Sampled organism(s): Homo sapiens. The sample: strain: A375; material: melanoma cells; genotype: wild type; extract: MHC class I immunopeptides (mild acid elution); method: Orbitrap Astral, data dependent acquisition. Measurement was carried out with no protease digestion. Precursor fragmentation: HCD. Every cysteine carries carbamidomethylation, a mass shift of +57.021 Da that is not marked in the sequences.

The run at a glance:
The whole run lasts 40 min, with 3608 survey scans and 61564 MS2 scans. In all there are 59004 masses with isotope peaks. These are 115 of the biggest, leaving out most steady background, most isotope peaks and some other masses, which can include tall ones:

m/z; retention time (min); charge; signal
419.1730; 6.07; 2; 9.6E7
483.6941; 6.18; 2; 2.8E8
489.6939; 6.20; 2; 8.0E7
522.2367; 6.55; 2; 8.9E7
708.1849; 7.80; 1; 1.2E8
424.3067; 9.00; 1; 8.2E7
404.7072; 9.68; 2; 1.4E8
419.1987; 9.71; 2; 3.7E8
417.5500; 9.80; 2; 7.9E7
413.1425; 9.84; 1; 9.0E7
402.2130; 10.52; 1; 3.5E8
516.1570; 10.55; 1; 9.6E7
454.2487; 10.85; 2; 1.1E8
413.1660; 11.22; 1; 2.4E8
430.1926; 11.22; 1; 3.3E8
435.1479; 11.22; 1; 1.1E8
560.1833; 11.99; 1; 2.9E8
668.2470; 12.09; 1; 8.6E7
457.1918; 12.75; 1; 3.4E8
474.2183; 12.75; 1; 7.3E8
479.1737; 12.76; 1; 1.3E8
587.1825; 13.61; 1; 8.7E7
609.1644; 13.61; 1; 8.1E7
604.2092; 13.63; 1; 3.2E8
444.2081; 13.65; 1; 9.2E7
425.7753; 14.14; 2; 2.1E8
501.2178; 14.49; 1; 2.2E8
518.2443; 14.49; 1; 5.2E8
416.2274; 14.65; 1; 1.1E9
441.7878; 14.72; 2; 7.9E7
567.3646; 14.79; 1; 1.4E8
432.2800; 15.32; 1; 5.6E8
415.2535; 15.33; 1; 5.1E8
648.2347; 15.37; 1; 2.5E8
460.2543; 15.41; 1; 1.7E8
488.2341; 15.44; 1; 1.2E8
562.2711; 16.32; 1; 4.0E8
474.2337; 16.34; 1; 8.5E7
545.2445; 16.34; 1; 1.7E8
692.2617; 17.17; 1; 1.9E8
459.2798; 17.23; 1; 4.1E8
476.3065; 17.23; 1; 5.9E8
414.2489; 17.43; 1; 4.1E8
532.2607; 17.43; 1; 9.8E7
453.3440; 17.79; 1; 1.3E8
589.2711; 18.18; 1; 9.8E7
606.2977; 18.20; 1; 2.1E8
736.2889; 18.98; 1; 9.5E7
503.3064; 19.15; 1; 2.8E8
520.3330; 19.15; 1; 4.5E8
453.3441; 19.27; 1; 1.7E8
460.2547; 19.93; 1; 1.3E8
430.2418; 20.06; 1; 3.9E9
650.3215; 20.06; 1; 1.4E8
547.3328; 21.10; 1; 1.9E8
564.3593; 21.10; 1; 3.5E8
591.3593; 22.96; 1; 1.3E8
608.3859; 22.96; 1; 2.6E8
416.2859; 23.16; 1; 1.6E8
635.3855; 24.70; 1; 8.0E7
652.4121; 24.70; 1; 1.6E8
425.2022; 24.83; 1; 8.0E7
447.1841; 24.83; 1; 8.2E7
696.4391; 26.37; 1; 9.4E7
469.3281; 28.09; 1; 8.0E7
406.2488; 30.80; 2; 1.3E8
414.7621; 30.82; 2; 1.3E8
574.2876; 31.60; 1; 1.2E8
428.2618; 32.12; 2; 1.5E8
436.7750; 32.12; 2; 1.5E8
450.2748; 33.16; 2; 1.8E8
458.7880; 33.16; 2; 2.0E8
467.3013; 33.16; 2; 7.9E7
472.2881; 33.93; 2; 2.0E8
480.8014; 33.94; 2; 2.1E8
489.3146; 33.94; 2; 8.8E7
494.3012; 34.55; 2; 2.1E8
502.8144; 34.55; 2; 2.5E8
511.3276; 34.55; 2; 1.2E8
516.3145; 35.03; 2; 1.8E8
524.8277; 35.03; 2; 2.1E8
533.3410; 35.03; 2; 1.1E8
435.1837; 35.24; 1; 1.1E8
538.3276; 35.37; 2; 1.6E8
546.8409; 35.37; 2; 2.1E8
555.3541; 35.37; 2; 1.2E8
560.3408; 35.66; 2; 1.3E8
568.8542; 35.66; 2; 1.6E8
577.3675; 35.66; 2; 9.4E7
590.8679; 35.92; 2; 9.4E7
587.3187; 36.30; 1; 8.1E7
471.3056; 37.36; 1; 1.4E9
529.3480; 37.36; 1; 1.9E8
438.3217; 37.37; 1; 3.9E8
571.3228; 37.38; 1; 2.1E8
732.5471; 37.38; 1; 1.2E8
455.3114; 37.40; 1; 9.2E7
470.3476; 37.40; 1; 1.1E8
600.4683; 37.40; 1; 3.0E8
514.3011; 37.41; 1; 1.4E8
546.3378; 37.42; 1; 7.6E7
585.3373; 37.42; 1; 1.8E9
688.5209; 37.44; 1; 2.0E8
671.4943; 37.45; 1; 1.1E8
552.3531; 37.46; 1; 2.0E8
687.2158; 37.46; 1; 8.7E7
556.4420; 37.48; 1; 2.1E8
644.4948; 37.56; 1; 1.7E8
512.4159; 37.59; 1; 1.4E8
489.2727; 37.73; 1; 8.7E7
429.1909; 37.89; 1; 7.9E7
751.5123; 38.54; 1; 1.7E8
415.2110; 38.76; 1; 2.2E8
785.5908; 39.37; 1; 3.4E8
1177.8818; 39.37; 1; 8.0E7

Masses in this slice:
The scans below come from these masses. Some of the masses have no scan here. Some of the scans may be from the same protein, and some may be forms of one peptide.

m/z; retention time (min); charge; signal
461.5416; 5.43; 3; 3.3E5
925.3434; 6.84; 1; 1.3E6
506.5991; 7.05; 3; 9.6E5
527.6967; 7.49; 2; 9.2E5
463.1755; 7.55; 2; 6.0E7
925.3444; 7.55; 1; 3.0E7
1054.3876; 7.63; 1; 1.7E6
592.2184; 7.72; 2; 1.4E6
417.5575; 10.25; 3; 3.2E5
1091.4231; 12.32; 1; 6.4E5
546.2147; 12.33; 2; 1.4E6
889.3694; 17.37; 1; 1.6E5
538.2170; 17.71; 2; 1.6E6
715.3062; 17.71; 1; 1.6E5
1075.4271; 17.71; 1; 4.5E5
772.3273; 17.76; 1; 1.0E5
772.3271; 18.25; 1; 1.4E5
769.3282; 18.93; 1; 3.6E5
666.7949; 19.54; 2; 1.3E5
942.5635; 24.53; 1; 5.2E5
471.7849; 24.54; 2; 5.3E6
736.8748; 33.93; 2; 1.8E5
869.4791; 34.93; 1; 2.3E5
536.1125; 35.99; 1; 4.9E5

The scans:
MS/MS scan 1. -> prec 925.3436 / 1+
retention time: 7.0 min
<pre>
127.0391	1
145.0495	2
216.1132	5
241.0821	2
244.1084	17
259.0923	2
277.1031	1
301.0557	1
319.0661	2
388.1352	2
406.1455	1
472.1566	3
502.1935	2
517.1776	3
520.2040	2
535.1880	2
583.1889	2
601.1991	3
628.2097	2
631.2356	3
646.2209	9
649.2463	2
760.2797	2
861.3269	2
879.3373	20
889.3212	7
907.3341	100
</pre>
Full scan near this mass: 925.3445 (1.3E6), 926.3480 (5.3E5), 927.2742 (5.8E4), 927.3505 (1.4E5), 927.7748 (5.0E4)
Sequence: FGGEEEEE
Probability correct: 0.90
From: Cysteine/serine-rich nuclear protein 1 (CSRNP1, Q96S65)
Fragment ions:
259.0923 y_2-H2O
277.1031 y_2
388.1352 y_3-H2O
406.1455 y_3
502.1935 b_5-H2O
517.1776 y_4-H2O
520.2040 b_5
535.1880 y_4
631.2356 b_6-H2O
646.2209 y_5-H2O
649.2463 b_6
760.2797 b_7-H2O
907.3341 prec-H2O

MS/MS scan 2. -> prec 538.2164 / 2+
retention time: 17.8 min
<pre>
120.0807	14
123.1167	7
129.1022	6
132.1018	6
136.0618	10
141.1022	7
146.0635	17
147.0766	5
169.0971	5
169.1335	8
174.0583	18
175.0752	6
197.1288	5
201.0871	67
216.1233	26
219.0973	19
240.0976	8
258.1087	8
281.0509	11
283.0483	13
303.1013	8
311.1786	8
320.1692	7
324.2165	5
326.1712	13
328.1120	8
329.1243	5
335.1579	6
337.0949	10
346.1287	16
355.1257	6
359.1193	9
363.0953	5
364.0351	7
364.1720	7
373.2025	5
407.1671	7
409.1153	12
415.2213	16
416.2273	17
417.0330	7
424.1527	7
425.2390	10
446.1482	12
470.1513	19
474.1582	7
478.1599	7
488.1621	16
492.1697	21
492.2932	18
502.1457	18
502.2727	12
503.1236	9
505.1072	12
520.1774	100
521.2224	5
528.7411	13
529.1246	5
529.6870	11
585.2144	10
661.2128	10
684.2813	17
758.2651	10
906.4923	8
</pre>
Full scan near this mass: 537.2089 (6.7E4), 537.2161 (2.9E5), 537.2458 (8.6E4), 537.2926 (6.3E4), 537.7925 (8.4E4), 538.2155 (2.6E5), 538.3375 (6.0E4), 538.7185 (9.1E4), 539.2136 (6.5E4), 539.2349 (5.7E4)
Sequence: (+42.01)-MEQDDPVEA
Probability correct: 0.99
From: Adenine nucleotide translocase lysine N-methyltransferase (ANTKMT, Q9BQD7)
Fragment ions:
146.0635 a_1
174.0583 b_1
201.0871 y_2-H2O
219.0973 y_2
303.1013 b_2
326.1712 int. PVE
328.1120 int. DDP
359.1193 int. QDD
415.2213 y_4
488.1621 int. EQDD
661.2128 b_5
758.2651 b_6

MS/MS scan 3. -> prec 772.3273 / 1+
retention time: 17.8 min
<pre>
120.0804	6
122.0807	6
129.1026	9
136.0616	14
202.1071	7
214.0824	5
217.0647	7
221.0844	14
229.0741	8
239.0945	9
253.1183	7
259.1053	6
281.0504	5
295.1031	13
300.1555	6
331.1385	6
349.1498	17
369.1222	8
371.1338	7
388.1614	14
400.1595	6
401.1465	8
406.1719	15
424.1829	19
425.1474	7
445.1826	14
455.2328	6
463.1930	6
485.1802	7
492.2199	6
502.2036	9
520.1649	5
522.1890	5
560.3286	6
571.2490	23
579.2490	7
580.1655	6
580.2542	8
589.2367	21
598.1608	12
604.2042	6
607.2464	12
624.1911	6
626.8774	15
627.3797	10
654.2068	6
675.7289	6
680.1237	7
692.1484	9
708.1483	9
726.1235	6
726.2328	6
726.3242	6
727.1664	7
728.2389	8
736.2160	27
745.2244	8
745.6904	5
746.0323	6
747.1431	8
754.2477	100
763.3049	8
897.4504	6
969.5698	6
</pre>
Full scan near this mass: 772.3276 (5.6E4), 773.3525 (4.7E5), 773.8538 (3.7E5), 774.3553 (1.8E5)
Sequence: GGSFGGGSF
Probability correct: 0.99
From: Keratin, type I cytoskeletal 10 (KRT10, P13645) (or a close relative)
Fragment ions:
120.0804 F immonium
253.1183 y_2
259.1053 int. GGGS
331.1385 b_4-H2O
349.1498 b_4
388.1614 b_5-H2O
406.1719 b_5
424.1829 y_5
445.1826 b_6-H2O
463.1930 b_6
502.2036 b_7-H2O
571.2490 y_6
579.2490 a_8
589.2367 b_8-H2O
607.2464 b_8

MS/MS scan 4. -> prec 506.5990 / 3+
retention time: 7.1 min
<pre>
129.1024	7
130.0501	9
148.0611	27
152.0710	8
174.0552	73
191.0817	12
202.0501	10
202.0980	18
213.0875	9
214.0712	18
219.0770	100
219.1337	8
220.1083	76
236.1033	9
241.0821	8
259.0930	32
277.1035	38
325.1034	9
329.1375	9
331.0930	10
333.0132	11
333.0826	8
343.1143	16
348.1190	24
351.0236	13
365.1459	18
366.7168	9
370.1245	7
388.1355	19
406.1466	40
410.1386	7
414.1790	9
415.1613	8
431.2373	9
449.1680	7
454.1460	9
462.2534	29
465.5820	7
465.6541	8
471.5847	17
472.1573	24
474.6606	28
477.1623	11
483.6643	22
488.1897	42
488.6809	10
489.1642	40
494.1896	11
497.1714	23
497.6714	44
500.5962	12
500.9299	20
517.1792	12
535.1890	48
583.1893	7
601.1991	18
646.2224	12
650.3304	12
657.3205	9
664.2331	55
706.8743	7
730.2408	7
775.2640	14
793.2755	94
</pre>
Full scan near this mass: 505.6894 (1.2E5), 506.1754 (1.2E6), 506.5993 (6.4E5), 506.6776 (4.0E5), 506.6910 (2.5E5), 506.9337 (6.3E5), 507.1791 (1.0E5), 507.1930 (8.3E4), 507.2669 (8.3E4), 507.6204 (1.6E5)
Sequence: KKARLEEKEEEE
Probability correct: 0.85
Fragment ions:
129.1024 b_2++
130.0501 y_1-H2O
148.0611 y_1
259.0930 y_2-H2O
277.1035 y_2
388.1355 y_3-H2O
406.1466 y_3
500.5962 prec-H2O+++
500.9299 prec-H2O+++ M+1
517.1792 y_4-H2O
535.1890 y_4

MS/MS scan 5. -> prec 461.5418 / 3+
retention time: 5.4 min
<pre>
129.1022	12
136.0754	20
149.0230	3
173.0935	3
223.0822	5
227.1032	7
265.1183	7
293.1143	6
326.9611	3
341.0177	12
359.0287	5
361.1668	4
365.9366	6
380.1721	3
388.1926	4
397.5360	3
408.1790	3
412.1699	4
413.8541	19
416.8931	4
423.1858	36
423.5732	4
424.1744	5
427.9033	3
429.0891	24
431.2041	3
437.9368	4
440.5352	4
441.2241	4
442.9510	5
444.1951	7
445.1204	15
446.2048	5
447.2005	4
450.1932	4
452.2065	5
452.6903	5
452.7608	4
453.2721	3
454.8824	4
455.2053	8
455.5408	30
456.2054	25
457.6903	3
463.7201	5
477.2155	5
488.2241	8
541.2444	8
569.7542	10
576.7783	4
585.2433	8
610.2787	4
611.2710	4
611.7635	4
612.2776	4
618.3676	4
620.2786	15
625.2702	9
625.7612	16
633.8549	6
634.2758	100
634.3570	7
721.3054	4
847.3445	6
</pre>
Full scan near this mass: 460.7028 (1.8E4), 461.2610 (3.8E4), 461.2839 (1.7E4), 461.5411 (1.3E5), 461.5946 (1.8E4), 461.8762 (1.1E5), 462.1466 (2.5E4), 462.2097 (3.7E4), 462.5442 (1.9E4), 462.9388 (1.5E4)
Sequence: YEKHGNSHQGEP
Probability correct: 0.95
From: Keratin, type I cytoskeletal 10 (KRT10, P13645) (or a close relative)
Fragment ions:
136.0754 Y immonium
227.1032 y_2-H2O
265.1183 a_2
293.1143 b_2
455.5408 prec-H2O+++
477.2155 b_8++
541.2444 b_9++
569.7542 b_10++
610.2787 y_11++
625.2702 b_11-H2O++
625.7612 b_11-NH3++
634.2758 b_11++

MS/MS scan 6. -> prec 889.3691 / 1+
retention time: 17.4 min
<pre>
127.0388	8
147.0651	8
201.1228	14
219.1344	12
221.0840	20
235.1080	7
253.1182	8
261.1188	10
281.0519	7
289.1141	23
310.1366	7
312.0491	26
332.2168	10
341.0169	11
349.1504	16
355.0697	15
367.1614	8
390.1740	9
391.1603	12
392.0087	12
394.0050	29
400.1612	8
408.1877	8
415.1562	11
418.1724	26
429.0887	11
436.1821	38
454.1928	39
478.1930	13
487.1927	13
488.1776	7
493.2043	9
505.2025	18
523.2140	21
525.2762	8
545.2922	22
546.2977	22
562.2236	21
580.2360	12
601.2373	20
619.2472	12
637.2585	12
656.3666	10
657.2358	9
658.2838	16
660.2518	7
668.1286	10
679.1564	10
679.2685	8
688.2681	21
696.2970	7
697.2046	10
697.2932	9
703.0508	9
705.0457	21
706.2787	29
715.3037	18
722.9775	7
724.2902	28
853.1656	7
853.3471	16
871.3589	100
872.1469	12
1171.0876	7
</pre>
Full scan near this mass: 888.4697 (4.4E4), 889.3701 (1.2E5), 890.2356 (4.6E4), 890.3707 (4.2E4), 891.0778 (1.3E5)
Sequence: SSGGFSGGSF
Probability correct: 0.99
From: Keratin, type I cytoskeletal 10 (KRT10, P13645) (or a close relative)
Fragment ions:
235.1080 y_2-H2O
253.1182 y_2
261.1188 a_4
289.1141 b_4
310.1366 y_3
349.1504 y_4-H2O
367.1614 y_4
408.1877 a_5
418.1724 b_5-H2O
436.1821 b_5
454.1928 y_5
505.2025 b_6-H2O
523.2140 b_6
562.2236 b_7-H2O
580.2360 b_7
619.2472 b_8-H2O
637.2585 b_8
658.2838 y_7
696.2970 a_9
697.2932 y_8-H2O
706.2787 b_9-H2O
715.3037 y_8
724.2902 b_9
871.3589 prec-H2O

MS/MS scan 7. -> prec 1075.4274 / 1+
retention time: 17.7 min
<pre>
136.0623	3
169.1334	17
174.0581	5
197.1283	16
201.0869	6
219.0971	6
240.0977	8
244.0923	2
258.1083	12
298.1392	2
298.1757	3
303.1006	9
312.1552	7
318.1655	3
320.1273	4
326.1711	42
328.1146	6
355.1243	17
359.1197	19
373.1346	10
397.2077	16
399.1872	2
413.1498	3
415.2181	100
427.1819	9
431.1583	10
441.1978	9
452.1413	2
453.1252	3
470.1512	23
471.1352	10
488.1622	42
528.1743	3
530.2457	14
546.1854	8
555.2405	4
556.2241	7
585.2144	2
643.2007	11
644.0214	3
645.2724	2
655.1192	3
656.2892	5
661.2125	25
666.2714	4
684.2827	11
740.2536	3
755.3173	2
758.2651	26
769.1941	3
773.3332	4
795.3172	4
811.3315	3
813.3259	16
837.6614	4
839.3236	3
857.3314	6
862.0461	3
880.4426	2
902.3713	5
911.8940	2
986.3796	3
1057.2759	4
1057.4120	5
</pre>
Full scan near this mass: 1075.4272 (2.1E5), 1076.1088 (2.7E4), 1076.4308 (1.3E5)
The same neutral mass as scan 2, in a different charge state and at about the same time. The peaks in common include that scan's b_1, b_2, b_5, b_6, y_2 and y_4.
Sequence: (+42.01)-MEQDDPVEA
Probability correct: 0.99
From: Adenine nucleotide translocase lysine N-methyltransferase (ANTKMT, Q9BQD7)
Fragment ions:
169.1334 int. PV-CO
174.0581 b_1
197.1283 int. PV
201.0869 y_2-H2O
219.0971 y_2
240.0977 int. EQ-H2O
244.0923 int. QD
258.1083 int. EQ
303.1006 b_2
312.1552 int. DPV
318.1655 y_3
326.1711 int. PVE
328.1146 int. DDP
355.1243 int. EQD-H2O
359.1197 int. QDD
373.1346 int. EQD
397.2077 y_4-H2O
415.2181 y_4
427.1819 int. DDPV
431.1583 b_3
441.1978 int. DPVE
488.1622 int. EQDD
528.1743 b_4-H2O
530.2457 y_5
546.1854 b_4
643.2007 b_5-H2O
645.2724 y_6
661.2125 b_5
740.2536 b_6-H2O
755.3173 y_7-H2O
758.2651 b_6
773.3332 y_7
839.3236 b_7-H2O
857.3314 b_7
902.3713 y_8
986.3796 b_8
1057.4120 prec-H2O

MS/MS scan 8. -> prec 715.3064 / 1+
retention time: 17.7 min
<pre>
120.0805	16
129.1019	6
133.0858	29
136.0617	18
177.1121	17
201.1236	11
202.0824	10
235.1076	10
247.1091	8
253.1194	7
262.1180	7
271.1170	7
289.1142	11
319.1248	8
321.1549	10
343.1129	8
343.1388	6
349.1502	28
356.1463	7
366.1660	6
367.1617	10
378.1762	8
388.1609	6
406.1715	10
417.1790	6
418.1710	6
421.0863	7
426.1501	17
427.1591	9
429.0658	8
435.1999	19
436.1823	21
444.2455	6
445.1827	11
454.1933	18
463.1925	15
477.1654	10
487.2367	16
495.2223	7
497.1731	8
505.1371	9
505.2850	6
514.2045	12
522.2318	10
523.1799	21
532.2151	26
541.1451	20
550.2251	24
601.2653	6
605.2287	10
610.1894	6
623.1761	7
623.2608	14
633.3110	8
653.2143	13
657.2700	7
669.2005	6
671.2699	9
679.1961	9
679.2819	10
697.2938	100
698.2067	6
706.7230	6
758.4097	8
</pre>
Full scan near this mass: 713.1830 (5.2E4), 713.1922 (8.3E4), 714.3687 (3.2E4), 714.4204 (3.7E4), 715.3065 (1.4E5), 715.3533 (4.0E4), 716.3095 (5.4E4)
Relative to scan 6, the neutral mass is about 174.06 Da lighter. Recurring here: that scan's y_2, y_4 and y_5. Shifted by that mass: that scan's b_5 to 262.1180 (b_3 here), b_6 to 349.1502 (b_4 here), b_7 to 406.1715 (b_5 here), b_8 to 463.1925 (b_6 here), b_9 to 550.2251 (b_7 here).
Sequence: GGFSGGSF
Probability correct: 0.99
From: Keratin, type I cytoskeletal 10 (KRT10, P13645) (or a close relative)
Fragment ions:
120.0805 F immonium
202.0824 int. SGG
235.1076 y_2-H2O
253.1194 y_2
262.1180 b_3
289.1142 int. SGGS
321.1549 a_4
349.1502 b_4
367.1617 y_4
378.1762 a_5
388.1609 b_5-H2O
406.1715 b_5
435.1999 a_6
436.1823 y_5-H2O
445.1827 b_6-H2O
454.1933 y_5
463.1925 b_6
522.2318 a_7
532.2151 b_7-H2O
550.2251 b_7
601.2653 y_6
697.2938 prec-H2O

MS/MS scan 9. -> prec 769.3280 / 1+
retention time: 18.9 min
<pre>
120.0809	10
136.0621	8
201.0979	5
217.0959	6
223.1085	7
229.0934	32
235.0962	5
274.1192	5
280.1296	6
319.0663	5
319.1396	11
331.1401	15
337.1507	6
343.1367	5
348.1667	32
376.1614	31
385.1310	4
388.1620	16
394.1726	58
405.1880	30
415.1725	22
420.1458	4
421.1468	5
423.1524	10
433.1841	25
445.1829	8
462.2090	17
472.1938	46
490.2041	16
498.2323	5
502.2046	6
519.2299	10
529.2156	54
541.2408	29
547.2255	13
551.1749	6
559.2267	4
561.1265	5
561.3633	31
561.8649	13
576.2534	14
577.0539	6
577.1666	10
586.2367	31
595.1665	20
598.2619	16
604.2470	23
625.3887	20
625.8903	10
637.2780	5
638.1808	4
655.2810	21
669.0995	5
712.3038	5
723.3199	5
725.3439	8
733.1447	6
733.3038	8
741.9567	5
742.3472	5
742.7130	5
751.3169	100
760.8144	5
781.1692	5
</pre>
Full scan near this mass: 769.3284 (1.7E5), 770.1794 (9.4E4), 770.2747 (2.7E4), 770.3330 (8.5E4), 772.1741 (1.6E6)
Sequence: GGGGFGGGGF
Probability correct: 0.90
Alternatives: GGGGFGGGFG [0.05]
From: Keratin, type I cytoskeletal 10 (KRT10, P13645) (or a close relative)
Fragment ions (first sequence):
120.0809 F immonium
201.0979 a_4
223.1085 y_2
229.0934 b_4
280.1296 y_3
319.1396 y_4-H2O
337.1507 y_4
348.1667 a_5
376.1614 b_5
394.1726 y_5
405.1880 a_6
415.1725 b_6-H2O
433.1841 b_6
462.2090 a_7
472.1938 b_7-H2O
490.2041 b_7
519.2299 a_8
529.2156 b_8-H2O
541.2408 y_6
547.2255 b_8
576.2534 a_9
586.2367 b_9-H2O
598.2619 y_7
604.2470 b_9
655.2810 y_8
712.3038 y_9
751.3169 prec-H2O

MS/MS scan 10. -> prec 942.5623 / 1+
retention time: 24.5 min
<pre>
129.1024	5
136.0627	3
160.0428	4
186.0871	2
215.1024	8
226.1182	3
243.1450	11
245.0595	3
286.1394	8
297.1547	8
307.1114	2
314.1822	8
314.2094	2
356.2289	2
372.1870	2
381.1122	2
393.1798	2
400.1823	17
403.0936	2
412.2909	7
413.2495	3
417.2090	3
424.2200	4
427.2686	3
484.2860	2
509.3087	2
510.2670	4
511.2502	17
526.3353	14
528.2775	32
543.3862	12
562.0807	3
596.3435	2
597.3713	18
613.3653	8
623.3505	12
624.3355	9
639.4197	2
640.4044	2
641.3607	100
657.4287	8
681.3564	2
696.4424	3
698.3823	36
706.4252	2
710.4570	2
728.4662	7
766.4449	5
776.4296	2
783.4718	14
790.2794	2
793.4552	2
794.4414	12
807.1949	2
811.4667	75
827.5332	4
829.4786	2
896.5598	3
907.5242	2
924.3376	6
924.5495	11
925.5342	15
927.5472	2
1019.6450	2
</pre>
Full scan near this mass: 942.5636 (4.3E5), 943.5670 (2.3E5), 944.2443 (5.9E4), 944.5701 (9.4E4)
Sequence: DVANKIGII
Probability correct: 0.99
From: Large ribosomal subunit protein uL23 (RPL23A, P62750)
Fragment ions:
186.0871 int. AN
215.1024 b_2
243.1450 int. NK
286.1394 b_3
314.1822 int. ANK
356.2289 int. NKI
372.1870 a_4
400.1823 b_4
412.2909 int. KIGI
413.2495 int. VANK
427.2686 int. ANKI
510.2670 b_5-H2O
511.2502 b_5-NH3
528.2775 b_5
543.3862 y_5
613.3653 a_6
623.3505 b_6-H2O
624.3355 b_6-NH3
640.4044 y_6-NH3
641.3607 b_6
657.4287 y_6
681.3564 b_7-NH3
698.3823 b_7
728.4662 y_7
783.4718 a_8
793.4552 b_8-H2O
794.4414 b_8-NH3
811.4667 b_8
827.5332 y_8
924.5495 prec-H2O
925.5342 prec-NH3

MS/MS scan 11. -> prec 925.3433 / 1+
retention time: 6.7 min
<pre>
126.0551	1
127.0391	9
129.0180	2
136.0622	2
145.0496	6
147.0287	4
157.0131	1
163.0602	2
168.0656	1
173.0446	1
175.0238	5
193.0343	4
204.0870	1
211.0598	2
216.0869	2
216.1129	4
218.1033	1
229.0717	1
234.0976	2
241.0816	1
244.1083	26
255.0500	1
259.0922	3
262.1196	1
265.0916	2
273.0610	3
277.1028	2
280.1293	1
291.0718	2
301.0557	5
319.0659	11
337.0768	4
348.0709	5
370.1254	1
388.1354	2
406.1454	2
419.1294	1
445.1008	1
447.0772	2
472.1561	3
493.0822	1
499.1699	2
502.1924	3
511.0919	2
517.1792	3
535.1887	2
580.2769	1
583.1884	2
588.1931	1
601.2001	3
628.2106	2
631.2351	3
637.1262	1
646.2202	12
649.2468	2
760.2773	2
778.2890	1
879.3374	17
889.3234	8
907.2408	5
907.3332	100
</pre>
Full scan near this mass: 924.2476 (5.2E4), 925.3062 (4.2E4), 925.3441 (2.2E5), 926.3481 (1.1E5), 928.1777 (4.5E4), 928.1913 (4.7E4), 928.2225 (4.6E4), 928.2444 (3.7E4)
Same precursor as scan 1 and at about the same time. Shared peaks include scan 1's b_6, y_2, y_3 and y_4.
Sequence: FGGEEEEE
Probability correct: 0.95
From: Cysteine/serine-rich nuclear protein 1 (CSRNP1, Q96S65)
Fragment ions:
259.0922 y_2-H2O
262.1196 b_3
277.1028 y_2
388.1354 y_3-H2O
406.1454 y_3
502.1924 b_5-H2O
517.1792 y_4-H2O
535.1887 y_4
631.2351 b_6-H2O
646.2202 y_5-H2O
649.2468 b_6
760.2773 b_7-H2O
778.2890 b_7
907.3332 prec-H2O

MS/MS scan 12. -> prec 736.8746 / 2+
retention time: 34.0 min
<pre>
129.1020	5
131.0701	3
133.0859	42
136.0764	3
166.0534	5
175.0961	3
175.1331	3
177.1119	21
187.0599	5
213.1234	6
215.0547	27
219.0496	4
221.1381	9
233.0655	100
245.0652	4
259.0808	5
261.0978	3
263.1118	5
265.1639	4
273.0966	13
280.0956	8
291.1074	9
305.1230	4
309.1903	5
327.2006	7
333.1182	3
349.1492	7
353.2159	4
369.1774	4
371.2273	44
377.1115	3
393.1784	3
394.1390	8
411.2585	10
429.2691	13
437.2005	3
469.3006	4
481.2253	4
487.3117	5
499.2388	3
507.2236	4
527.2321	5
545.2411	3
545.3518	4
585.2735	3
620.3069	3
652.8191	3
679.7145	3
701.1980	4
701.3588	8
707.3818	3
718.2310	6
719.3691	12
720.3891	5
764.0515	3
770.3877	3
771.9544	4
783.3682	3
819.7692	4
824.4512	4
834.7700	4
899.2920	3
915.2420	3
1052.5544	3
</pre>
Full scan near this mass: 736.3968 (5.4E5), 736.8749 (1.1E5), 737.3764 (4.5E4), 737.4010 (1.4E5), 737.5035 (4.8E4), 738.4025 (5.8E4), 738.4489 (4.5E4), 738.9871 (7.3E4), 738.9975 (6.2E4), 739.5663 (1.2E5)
Sequence: AAPGVDLTQLLNNM(+15.99)
Probability correct: 0.90
From: Keratin, type I cytoskeletal 10 (KRT10, P13645) (or a close relative)
Fragment ions:
166.0534 y_1
280.0956 y_2
377.1115 y_3-NH3
394.1390 y_3
507.2236 y_4
620.3069 y_5

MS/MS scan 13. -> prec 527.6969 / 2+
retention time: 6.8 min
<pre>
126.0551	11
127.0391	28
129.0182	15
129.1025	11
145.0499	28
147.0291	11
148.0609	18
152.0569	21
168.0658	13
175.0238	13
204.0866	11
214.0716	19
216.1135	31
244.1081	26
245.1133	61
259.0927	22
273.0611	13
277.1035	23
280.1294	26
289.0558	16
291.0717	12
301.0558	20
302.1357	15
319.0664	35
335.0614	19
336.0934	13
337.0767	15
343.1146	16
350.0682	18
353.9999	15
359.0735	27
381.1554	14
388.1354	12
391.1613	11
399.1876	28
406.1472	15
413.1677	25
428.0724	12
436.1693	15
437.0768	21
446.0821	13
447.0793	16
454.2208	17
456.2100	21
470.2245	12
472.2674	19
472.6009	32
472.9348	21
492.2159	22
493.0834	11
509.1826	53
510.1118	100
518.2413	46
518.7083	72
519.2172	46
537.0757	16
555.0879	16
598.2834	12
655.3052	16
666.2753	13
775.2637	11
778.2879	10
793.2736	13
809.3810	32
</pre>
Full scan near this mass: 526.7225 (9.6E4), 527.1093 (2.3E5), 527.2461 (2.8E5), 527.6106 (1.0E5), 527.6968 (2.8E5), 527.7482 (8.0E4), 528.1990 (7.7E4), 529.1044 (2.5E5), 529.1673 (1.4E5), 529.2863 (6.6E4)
Against scan 1, the neutral mass is about 129.04 Da heavier. Shared peaks include scan 1's y_2 and y_3. Moved by the same mass: scan 1's b_6 to 778.2879 (b_7 here).
Sequence: FGGEEEEEE
Probability correct: 0.90
From: Cysteine/serine-rich nuclear protein 1 (CSRNP1, Q96S65)
Fragment ions:
148.0609 y_1
244.1081 b_3-H2O
259.0927 y_2-H2O
277.1035 y_2
388.1354 y_3-H2O
391.1613 b_4
406.1472 y_3
775.2637 y_6-H2O
778.2879 b_7
793.2736 y_6

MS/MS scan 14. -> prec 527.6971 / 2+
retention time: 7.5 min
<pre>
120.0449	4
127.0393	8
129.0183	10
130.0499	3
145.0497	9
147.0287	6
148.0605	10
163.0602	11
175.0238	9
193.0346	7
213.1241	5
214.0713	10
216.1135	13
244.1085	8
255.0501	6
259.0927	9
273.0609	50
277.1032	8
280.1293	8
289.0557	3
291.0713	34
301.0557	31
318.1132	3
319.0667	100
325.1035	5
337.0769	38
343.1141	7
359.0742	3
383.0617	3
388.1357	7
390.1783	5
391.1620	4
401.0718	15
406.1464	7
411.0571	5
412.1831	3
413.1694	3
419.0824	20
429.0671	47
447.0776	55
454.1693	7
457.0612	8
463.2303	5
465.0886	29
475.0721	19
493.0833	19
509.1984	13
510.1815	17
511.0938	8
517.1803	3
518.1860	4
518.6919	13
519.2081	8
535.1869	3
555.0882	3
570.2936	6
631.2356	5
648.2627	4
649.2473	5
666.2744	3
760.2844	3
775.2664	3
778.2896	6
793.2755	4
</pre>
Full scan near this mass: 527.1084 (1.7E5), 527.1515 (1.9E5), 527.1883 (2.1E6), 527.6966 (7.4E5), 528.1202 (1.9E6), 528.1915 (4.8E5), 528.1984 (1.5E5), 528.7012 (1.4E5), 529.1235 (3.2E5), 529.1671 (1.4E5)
The same precursor as scan 13. Recurring here: scan 13's b_4, b_7, y_1, y_2, y_3 and y_6.
Sequence: FGGEEEEEE
Probability correct: 0.90
From: Cysteine/serine-rich nuclear protein 1 (CSRNP1, Q96S65)
Fragment ions:
130.0499 y_1-H2O
148.0605 y_1
244.1085 b_3-H2O
259.0927 y_2-H2O
277.1032 y_2
388.1357 y_3-H2O
391.1620 b_4
406.1464 y_3
517.1803 y_4-H2O
518.6919 prec-H2O++
535.1869 y_4
631.2356 b_6-H2O
649.2473 b_6
760.2844 b_7-H2O
775.2664 y_6-H2O
778.2896 b_7
793.2755 y_6

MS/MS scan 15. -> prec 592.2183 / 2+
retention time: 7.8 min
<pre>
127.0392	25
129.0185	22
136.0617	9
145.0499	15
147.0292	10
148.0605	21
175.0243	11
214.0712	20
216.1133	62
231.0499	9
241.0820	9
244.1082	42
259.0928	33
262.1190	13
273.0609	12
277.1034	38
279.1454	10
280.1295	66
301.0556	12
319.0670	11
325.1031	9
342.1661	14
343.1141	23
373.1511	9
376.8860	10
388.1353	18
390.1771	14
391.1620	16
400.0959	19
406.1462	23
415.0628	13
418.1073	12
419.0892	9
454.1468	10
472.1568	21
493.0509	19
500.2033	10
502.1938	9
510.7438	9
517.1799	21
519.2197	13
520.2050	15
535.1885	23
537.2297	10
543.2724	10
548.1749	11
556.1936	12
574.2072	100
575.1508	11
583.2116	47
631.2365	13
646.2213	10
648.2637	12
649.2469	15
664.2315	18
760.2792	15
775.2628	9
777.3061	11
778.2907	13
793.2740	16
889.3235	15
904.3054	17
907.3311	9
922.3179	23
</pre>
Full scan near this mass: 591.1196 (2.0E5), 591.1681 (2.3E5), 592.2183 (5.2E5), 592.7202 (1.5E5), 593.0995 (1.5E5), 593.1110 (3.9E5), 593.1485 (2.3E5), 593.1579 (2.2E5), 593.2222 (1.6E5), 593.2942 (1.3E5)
Against scan 14, the neutral mass is about 129.04 Da heavier. Shared peaks include scan 14's b_4, b_6, b_7, y_1, y_2, y_3, y_4 and y_6.
Sequence: FGGEEEEEEE
Probability correct: 0.99
From: Cysteine/serine-rich nuclear protein 1 (CSRNP1, Q96S65)
Fragment ions:
148.0605 y_1
244.1082 b_3-H2O
259.0928 y_2-H2O
262.1190 b_3
277.1034 y_2
373.1511 b_4-H2O
388.1353 y_3-H2O
391.1620 b_4
406.1462 y_3
502.1938 b_5-H2O
517.1799 y_4-H2O
520.2050 b_5
535.1885 y_4
583.2116 prec-H2O++
631.2365 b_6-H2O
646.2213 y_5-H2O
649.2469 b_6
664.2315 y_5
760.2792 b_7-H2O
775.2628 y_6-H2O
778.2907 b_7
793.2740 y_6
889.3235 b_8-H2O
904.3054 y_7-H2O
907.3311 b_8
922.3179 y_7

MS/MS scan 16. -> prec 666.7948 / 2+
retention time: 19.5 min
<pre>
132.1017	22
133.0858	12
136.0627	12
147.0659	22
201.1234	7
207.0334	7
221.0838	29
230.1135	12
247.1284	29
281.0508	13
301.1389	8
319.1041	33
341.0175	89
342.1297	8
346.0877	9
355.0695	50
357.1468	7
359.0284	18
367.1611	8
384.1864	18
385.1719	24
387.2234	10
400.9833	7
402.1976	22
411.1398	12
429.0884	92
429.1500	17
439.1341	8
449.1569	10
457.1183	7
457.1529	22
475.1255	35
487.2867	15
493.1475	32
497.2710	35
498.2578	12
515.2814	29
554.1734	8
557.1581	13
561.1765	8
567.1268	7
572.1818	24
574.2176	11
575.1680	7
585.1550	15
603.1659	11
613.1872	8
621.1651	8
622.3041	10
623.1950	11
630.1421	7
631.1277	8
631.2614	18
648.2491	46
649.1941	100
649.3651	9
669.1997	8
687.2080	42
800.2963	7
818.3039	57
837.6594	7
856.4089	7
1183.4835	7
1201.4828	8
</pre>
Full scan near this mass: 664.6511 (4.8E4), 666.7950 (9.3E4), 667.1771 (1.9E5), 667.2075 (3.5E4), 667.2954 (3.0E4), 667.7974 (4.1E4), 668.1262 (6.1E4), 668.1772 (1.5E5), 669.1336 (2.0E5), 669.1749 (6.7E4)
Sequence: QTTALPDEDDDL
Probability correct: 0.99
From: GTP-binding nuclear protein Ran (RAN, P62826)
Fragment ions:
132.1017 y_1
230.1135 b_2
247.1284 y_2
342.1297 int. PDE
346.0877 int. DDD
384.1864 b_4-H2O
385.1719 b_4-NH3
387.2234 int. TTAL
402.1976 b_4
457.1529 int. PDED
487.2867 a_5
497.2710 b_5-H2O
498.2578 b_5-NH3
515.2814 b_5
572.1818 int. PDEDD
687.2080 int. PDEDDD
800.2963 y_7-H2O
818.3039 y_7
856.4089 b_8
1183.4835 b_11-H2O
1201.4828 b_11

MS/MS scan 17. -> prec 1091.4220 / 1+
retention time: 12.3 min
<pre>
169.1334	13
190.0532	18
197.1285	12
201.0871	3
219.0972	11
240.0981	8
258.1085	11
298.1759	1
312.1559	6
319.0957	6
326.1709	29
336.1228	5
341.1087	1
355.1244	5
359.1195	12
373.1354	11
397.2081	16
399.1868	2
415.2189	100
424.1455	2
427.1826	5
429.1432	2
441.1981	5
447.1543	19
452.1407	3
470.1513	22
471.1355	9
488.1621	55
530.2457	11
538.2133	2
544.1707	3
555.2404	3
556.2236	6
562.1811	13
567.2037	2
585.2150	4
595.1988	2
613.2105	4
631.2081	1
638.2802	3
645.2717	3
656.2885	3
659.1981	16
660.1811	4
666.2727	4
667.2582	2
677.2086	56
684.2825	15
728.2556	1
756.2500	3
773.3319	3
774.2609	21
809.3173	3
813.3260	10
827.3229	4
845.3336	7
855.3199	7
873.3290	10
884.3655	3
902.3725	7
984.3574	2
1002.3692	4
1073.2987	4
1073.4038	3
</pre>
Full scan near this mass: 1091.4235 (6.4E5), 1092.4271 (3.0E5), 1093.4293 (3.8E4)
Compared with scan 7, this peptide measures about 15.99 Da heavier. Shared peaks include scan 7's y_2, y_4, y_5, y_6, y_7 and y_8. Shifted by that mass: scan 7's b_1 to 190.0532, b_2 to 319.0957, b_3 to 447.1543, b_4 to 562.1811, b_5 to 677.2086.
Sequence: (+42.01)-M(+15.99)EQDDPVEA
Probability correct: 0.99
From: Adenine nucleotide translocase lysine N-methyltransferase (ANTKMT, Q9BQD7)
Fragment ions:
169.1334 int. PV-CO
190.0532 b_1
197.1285 int. PV
201.0871 y_2-H2O
219.0972 y_2
240.0981 int. EQ-H2O
258.1085 int. EQ
312.1559 int. DPV
319.0957 b_2
326.1709 int. PVE
355.1244 int. EQD-H2O
359.1195 int. QDD
373.1354 int. EQD
397.2081 y_4-H2O
415.2189 y_4
427.1826 int. DDPV
441.1981 int. DPVE
447.1543 b_3
488.1621 int. EQDD
530.2457 y_5
544.1707 b_4-H2O
562.1811 b_4
613.2105 b_5-CH4SO
645.2717 y_6
659.1981 b_5-H2O
660.1811 b_5-NH3
677.2086 b_5
756.2500 b_6-H2O
773.3319 y_7
774.2609 b_6
845.3336 a_7
855.3199 b_7-H2O
873.3290 b_7
884.3655 y_8-H2O
902.3725 y_8
984.3574 b_8-H2O
1002.3692 b_8
1073.4038 prec-H2O

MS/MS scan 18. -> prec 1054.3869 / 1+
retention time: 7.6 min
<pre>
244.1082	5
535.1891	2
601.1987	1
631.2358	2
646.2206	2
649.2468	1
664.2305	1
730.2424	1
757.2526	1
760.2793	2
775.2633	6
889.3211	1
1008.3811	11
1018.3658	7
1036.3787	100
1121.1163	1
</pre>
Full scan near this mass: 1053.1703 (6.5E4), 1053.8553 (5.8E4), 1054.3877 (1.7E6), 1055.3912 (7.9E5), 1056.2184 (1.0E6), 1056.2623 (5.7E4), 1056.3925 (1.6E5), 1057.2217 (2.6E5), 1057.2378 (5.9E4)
Relative to scan 15, the neutral mass is about 129.04 Da lighter. Recurring here: scan 15's b_6, y_4 and y_5.
Sequence: FGGEEEEEE
Probability correct: 0.90
From: Cysteine/serine-rich nuclear protein 1 (CSRNP1, Q96S65)
Fragment ions:
535.1891 y_4
631.2358 b_6-H2O
646.2206 y_5-H2O
649.2468 b_6
664.2305 y_5
760.2793 b_7-H2O
775.2633 y_6-H2O
889.3211 b_8-H2O
1036.3787 prec-H2O

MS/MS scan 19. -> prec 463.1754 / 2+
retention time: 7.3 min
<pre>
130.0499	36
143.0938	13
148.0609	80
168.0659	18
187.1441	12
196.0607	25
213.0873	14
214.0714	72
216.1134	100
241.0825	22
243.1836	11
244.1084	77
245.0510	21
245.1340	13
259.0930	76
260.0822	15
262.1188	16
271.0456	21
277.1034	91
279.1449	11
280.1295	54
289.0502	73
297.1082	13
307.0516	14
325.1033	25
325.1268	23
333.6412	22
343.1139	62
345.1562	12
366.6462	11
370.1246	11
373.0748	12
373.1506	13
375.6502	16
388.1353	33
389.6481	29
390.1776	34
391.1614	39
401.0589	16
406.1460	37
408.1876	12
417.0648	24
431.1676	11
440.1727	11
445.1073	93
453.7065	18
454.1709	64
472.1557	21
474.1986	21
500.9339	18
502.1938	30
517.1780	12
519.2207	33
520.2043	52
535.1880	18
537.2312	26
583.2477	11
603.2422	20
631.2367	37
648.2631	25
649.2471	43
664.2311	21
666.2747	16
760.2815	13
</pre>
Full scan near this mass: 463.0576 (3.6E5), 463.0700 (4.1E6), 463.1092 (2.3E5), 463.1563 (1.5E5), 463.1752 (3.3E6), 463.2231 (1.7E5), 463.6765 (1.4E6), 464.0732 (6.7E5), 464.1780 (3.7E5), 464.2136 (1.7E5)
Sequence: NFEEEEE
Probability correct: 0.50
Alternatives: FGGEEEEE [0.35]
Fragment ions (first sequence):
130.0499 y_1-H2O
148.0609 y_1
244.1084 b_2-H2O
259.0930 y_2-H2O
262.1188 b_2
277.1034 y_2
373.1506 b_3-H2O
388.1353 y_3-H2O
391.1614 b_3
406.1460 y_3
454.1709 prec-H2O++
502.1938 b_4-H2O
517.1780 y_4-H2O
520.2043 b_4
535.1880 y_4
631.2367 b_5-H2O
649.2471 b_5
664.2311 y_5
760.2815 b_6-H2O

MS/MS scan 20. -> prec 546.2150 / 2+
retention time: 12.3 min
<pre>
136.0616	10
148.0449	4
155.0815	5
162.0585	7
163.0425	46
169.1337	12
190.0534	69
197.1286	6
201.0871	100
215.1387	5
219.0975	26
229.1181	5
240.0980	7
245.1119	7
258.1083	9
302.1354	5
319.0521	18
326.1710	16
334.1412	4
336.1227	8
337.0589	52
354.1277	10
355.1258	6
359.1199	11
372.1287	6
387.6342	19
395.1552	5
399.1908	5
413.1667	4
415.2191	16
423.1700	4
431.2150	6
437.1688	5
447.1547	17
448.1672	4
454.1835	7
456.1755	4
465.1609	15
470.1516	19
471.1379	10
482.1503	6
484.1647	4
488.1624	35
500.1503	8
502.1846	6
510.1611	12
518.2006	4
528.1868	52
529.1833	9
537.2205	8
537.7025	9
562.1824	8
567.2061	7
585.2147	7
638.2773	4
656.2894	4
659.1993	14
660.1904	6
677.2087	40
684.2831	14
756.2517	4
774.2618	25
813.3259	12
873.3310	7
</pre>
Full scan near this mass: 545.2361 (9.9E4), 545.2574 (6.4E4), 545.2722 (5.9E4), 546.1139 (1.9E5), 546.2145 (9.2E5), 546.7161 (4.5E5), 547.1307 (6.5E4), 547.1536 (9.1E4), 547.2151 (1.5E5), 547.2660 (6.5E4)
Same neutral mass as scan 17, in a different charge state and at about the same time. Shared peaks include that scan's b_1, b_3, b_4, b_5, b_6, b_7, y_2 and y_4.
Sequence: (+42.01)-M(+15.99)EQDDPVEA
Probability correct: 0.99
From: Adenine nucleotide translocase lysine N-methyltransferase (ANTKMT, Q9BQD7)
Fragment ions:
162.0585 a_1
190.0534 b_1
201.0871 y_2-H2O
219.0975 y_2
326.1710 int. PVE
359.1199 int. QDD
415.2191 y_4
447.1547 b_3
456.1755 int. QDDP
488.1624 int. EQDD
537.7025 prec-NH3++
562.1824 b_4
659.1993 b_5-H2O
677.2087 b_5
756.2517 b_6-H2O
774.2618 b_6
873.3310 b_7

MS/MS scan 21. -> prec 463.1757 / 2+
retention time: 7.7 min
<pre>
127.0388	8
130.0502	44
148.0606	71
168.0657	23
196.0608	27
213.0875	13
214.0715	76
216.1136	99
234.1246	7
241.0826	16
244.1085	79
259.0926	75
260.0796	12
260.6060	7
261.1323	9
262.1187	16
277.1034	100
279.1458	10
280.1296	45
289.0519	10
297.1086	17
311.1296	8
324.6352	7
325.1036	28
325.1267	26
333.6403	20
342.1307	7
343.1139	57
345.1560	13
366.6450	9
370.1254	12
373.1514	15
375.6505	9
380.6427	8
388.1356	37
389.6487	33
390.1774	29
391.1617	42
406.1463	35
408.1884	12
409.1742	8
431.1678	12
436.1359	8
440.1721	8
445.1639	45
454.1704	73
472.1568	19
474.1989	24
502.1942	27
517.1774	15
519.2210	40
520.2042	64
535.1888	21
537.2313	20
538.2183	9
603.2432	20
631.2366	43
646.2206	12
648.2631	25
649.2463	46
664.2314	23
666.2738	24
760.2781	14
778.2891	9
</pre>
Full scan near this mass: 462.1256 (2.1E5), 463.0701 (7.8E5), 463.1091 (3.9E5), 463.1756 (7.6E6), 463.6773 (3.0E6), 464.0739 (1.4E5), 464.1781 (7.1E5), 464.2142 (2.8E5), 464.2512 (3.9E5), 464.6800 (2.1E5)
The same neutral mass as scan 1, in a different charge state. The peaks in common include scan 1's b_5, b_6, y_2, y_3 and y_4.
Sequence: FGGEEEEE
Probability correct: 0.98
From: Cysteine/serine-rich nuclear protein 1 (CSRNP1, Q96S65)
Fragment ions:
130.0502 y_1-H2O
148.0606 y_1
234.1246 a_3
244.1085 b_3-H2O
259.0926 y_2-H2O
262.1187 b_3
277.1034 y_2
373.1514 b_4-H2O
388.1356 y_3-H2O
391.1617 b_4
406.1463 y_3
454.1704 prec-H2O++
502.1942 b_5-H2O
517.1774 y_4-H2O
520.2042 b_5
535.1888 y_4
631.2366 b_6-H2O
646.2206 y_5-H2O
649.2463 b_6
664.2314 y_5
760.2781 b_7-H2O
778.2891 b_7

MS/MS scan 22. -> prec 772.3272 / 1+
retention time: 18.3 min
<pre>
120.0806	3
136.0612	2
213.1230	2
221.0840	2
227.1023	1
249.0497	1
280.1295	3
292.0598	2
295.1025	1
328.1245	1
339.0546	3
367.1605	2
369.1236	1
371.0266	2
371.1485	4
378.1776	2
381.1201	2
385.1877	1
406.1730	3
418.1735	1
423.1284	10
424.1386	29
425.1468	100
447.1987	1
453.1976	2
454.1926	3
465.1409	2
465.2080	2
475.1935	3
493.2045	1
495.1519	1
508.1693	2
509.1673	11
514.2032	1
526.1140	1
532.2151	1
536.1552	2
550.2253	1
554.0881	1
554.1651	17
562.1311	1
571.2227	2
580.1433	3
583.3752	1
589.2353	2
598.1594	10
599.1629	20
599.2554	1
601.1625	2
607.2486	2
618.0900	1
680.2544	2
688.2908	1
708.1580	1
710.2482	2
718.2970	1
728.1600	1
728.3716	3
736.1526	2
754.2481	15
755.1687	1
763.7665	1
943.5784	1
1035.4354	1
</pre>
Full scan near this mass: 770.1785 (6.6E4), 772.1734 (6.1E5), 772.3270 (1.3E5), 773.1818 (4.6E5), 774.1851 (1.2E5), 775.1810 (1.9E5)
Sequence: GGGFSSGGF
Probability correct: 0.90
From: Keratin, type I cytoskeletal 10 (KRT10, P13645) (or a close relative)
Fragment ions:
120.0806 F immonium
280.1295 y_3
367.1605 y_4
378.1776 a_5
406.1730 b_5
454.1926 y_5
465.2080 a_6
475.1935 b_6-H2O
493.2045 b_6
532.2151 b_7-H2O
550.2253 b_7
589.2353 b_8-H2O
607.2486 b_8

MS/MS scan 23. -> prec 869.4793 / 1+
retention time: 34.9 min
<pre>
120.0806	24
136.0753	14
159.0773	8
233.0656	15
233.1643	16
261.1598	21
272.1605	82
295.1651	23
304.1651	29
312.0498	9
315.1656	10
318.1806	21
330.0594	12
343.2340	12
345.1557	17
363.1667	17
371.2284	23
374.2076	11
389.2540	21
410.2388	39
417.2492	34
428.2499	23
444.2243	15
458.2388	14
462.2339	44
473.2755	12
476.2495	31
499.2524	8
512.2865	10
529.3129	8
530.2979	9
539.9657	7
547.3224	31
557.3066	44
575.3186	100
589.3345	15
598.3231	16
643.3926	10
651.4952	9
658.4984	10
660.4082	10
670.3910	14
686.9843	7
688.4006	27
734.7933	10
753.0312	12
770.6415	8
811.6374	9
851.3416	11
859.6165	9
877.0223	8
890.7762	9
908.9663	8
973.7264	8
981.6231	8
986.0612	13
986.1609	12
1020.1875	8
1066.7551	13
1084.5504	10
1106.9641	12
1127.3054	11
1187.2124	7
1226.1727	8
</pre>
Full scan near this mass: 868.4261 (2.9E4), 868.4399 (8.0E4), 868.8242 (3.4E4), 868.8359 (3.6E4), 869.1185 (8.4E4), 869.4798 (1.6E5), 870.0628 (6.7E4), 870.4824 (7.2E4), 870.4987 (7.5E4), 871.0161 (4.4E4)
Sequence: SAIVGFIY
Probability correct: 0.99
From: Signal peptidase complex subunit 1 (SPCS1, Q9Y6A9)
Fragment ions:
120.0806 F immonium
136.0753 Y immonium
159.0773 b_2
272.1605 b_3
295.1651 y_2
304.1651 int. VGF
318.1806 int. GFI
343.2340 a_4
371.2284 b_4
410.2388 b_5-H2O
417.2492 int. IVGF
428.2499 b_5
499.2524 y_4
547.3224 a_6
557.3066 b_6-H2O
575.3186 b_6
598.3231 y_5
660.4082 a_7
670.3910 b_7-H2O
688.4006 b_7

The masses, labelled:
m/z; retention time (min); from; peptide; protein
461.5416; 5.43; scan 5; YEKHGNSHQGEP; KRT10 (or a close relative)
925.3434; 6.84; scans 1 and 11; FGGEEEEE; CSRNP1
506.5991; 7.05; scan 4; KKARLEEKEEEE; -
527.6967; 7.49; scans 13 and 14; FGGEEEEEE; CSRNP1
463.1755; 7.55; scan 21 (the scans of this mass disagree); FGGEEEEE; CSRNP1
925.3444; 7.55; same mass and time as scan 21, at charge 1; FGGEEEEE; CSRNP1
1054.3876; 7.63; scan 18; FGGEEEEEE; CSRNP1
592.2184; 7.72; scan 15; FGGEEEEEEE; CSRNP1
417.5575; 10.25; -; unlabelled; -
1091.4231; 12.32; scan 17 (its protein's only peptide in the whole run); (+42.01)-M(+15.99)EQDDPVEA; ANTKMT (rests on one peptide)
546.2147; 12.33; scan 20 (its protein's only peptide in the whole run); (+42.01)-M(+15.99)EQDDPVEA; ANTKMT (rests on one peptide)
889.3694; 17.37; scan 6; SSGGFSGGSF; KRT10 (or a close relative)
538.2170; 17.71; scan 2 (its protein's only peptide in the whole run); (+42.01)-MEQDDPVEA; ANTKMT (rests on one peptide)
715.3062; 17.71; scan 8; GGFSGGSF; KRT10 (or a close relative)
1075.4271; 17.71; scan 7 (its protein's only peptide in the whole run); (+42.01)-MEQDDPVEA; ANTKMT (rests on one peptide)
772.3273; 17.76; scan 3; GGSFGGGSF; KRT10 (or a close relative)
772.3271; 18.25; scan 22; GGGFSSGGF; KRT10 (or a close relative)
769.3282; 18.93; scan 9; GGGGFGGGGF; KRT10 (or a close relative)
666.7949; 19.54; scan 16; QTTALPDEDDDL; RAN
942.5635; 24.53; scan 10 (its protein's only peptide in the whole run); DVANKIGII; RPL23A (rests on one peptide)
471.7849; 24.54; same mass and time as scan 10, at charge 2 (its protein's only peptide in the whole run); DVANKIGII; RPL23A (rests on one peptide)
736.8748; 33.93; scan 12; AAPGVDLTQLLNNM(+15.99); KRT10 (or a close relative)
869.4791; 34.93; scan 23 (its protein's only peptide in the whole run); SAIVGFIY; SPCS1 (rests on one peptide)
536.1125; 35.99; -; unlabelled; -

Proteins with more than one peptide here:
- Scans 1, 11, 13, 14, 15, 18 and 21: 3 peptides of Cysteine/serine-rich nuclear protein 1 (CSRNP1, Q96S65). These scans cover residues 402-411 of its 589 residues.
- Scans 3, 5, 6, 8, 9, 12 and 22: 7 peptides of Keratin, type I cytoskeletal 10 (KRT10, P13645). These scans cover residues 44-57, 104-112, 118-127, 182-193 and 308-321 of its 584 residues. 1 of the peptides could also come from a close relative.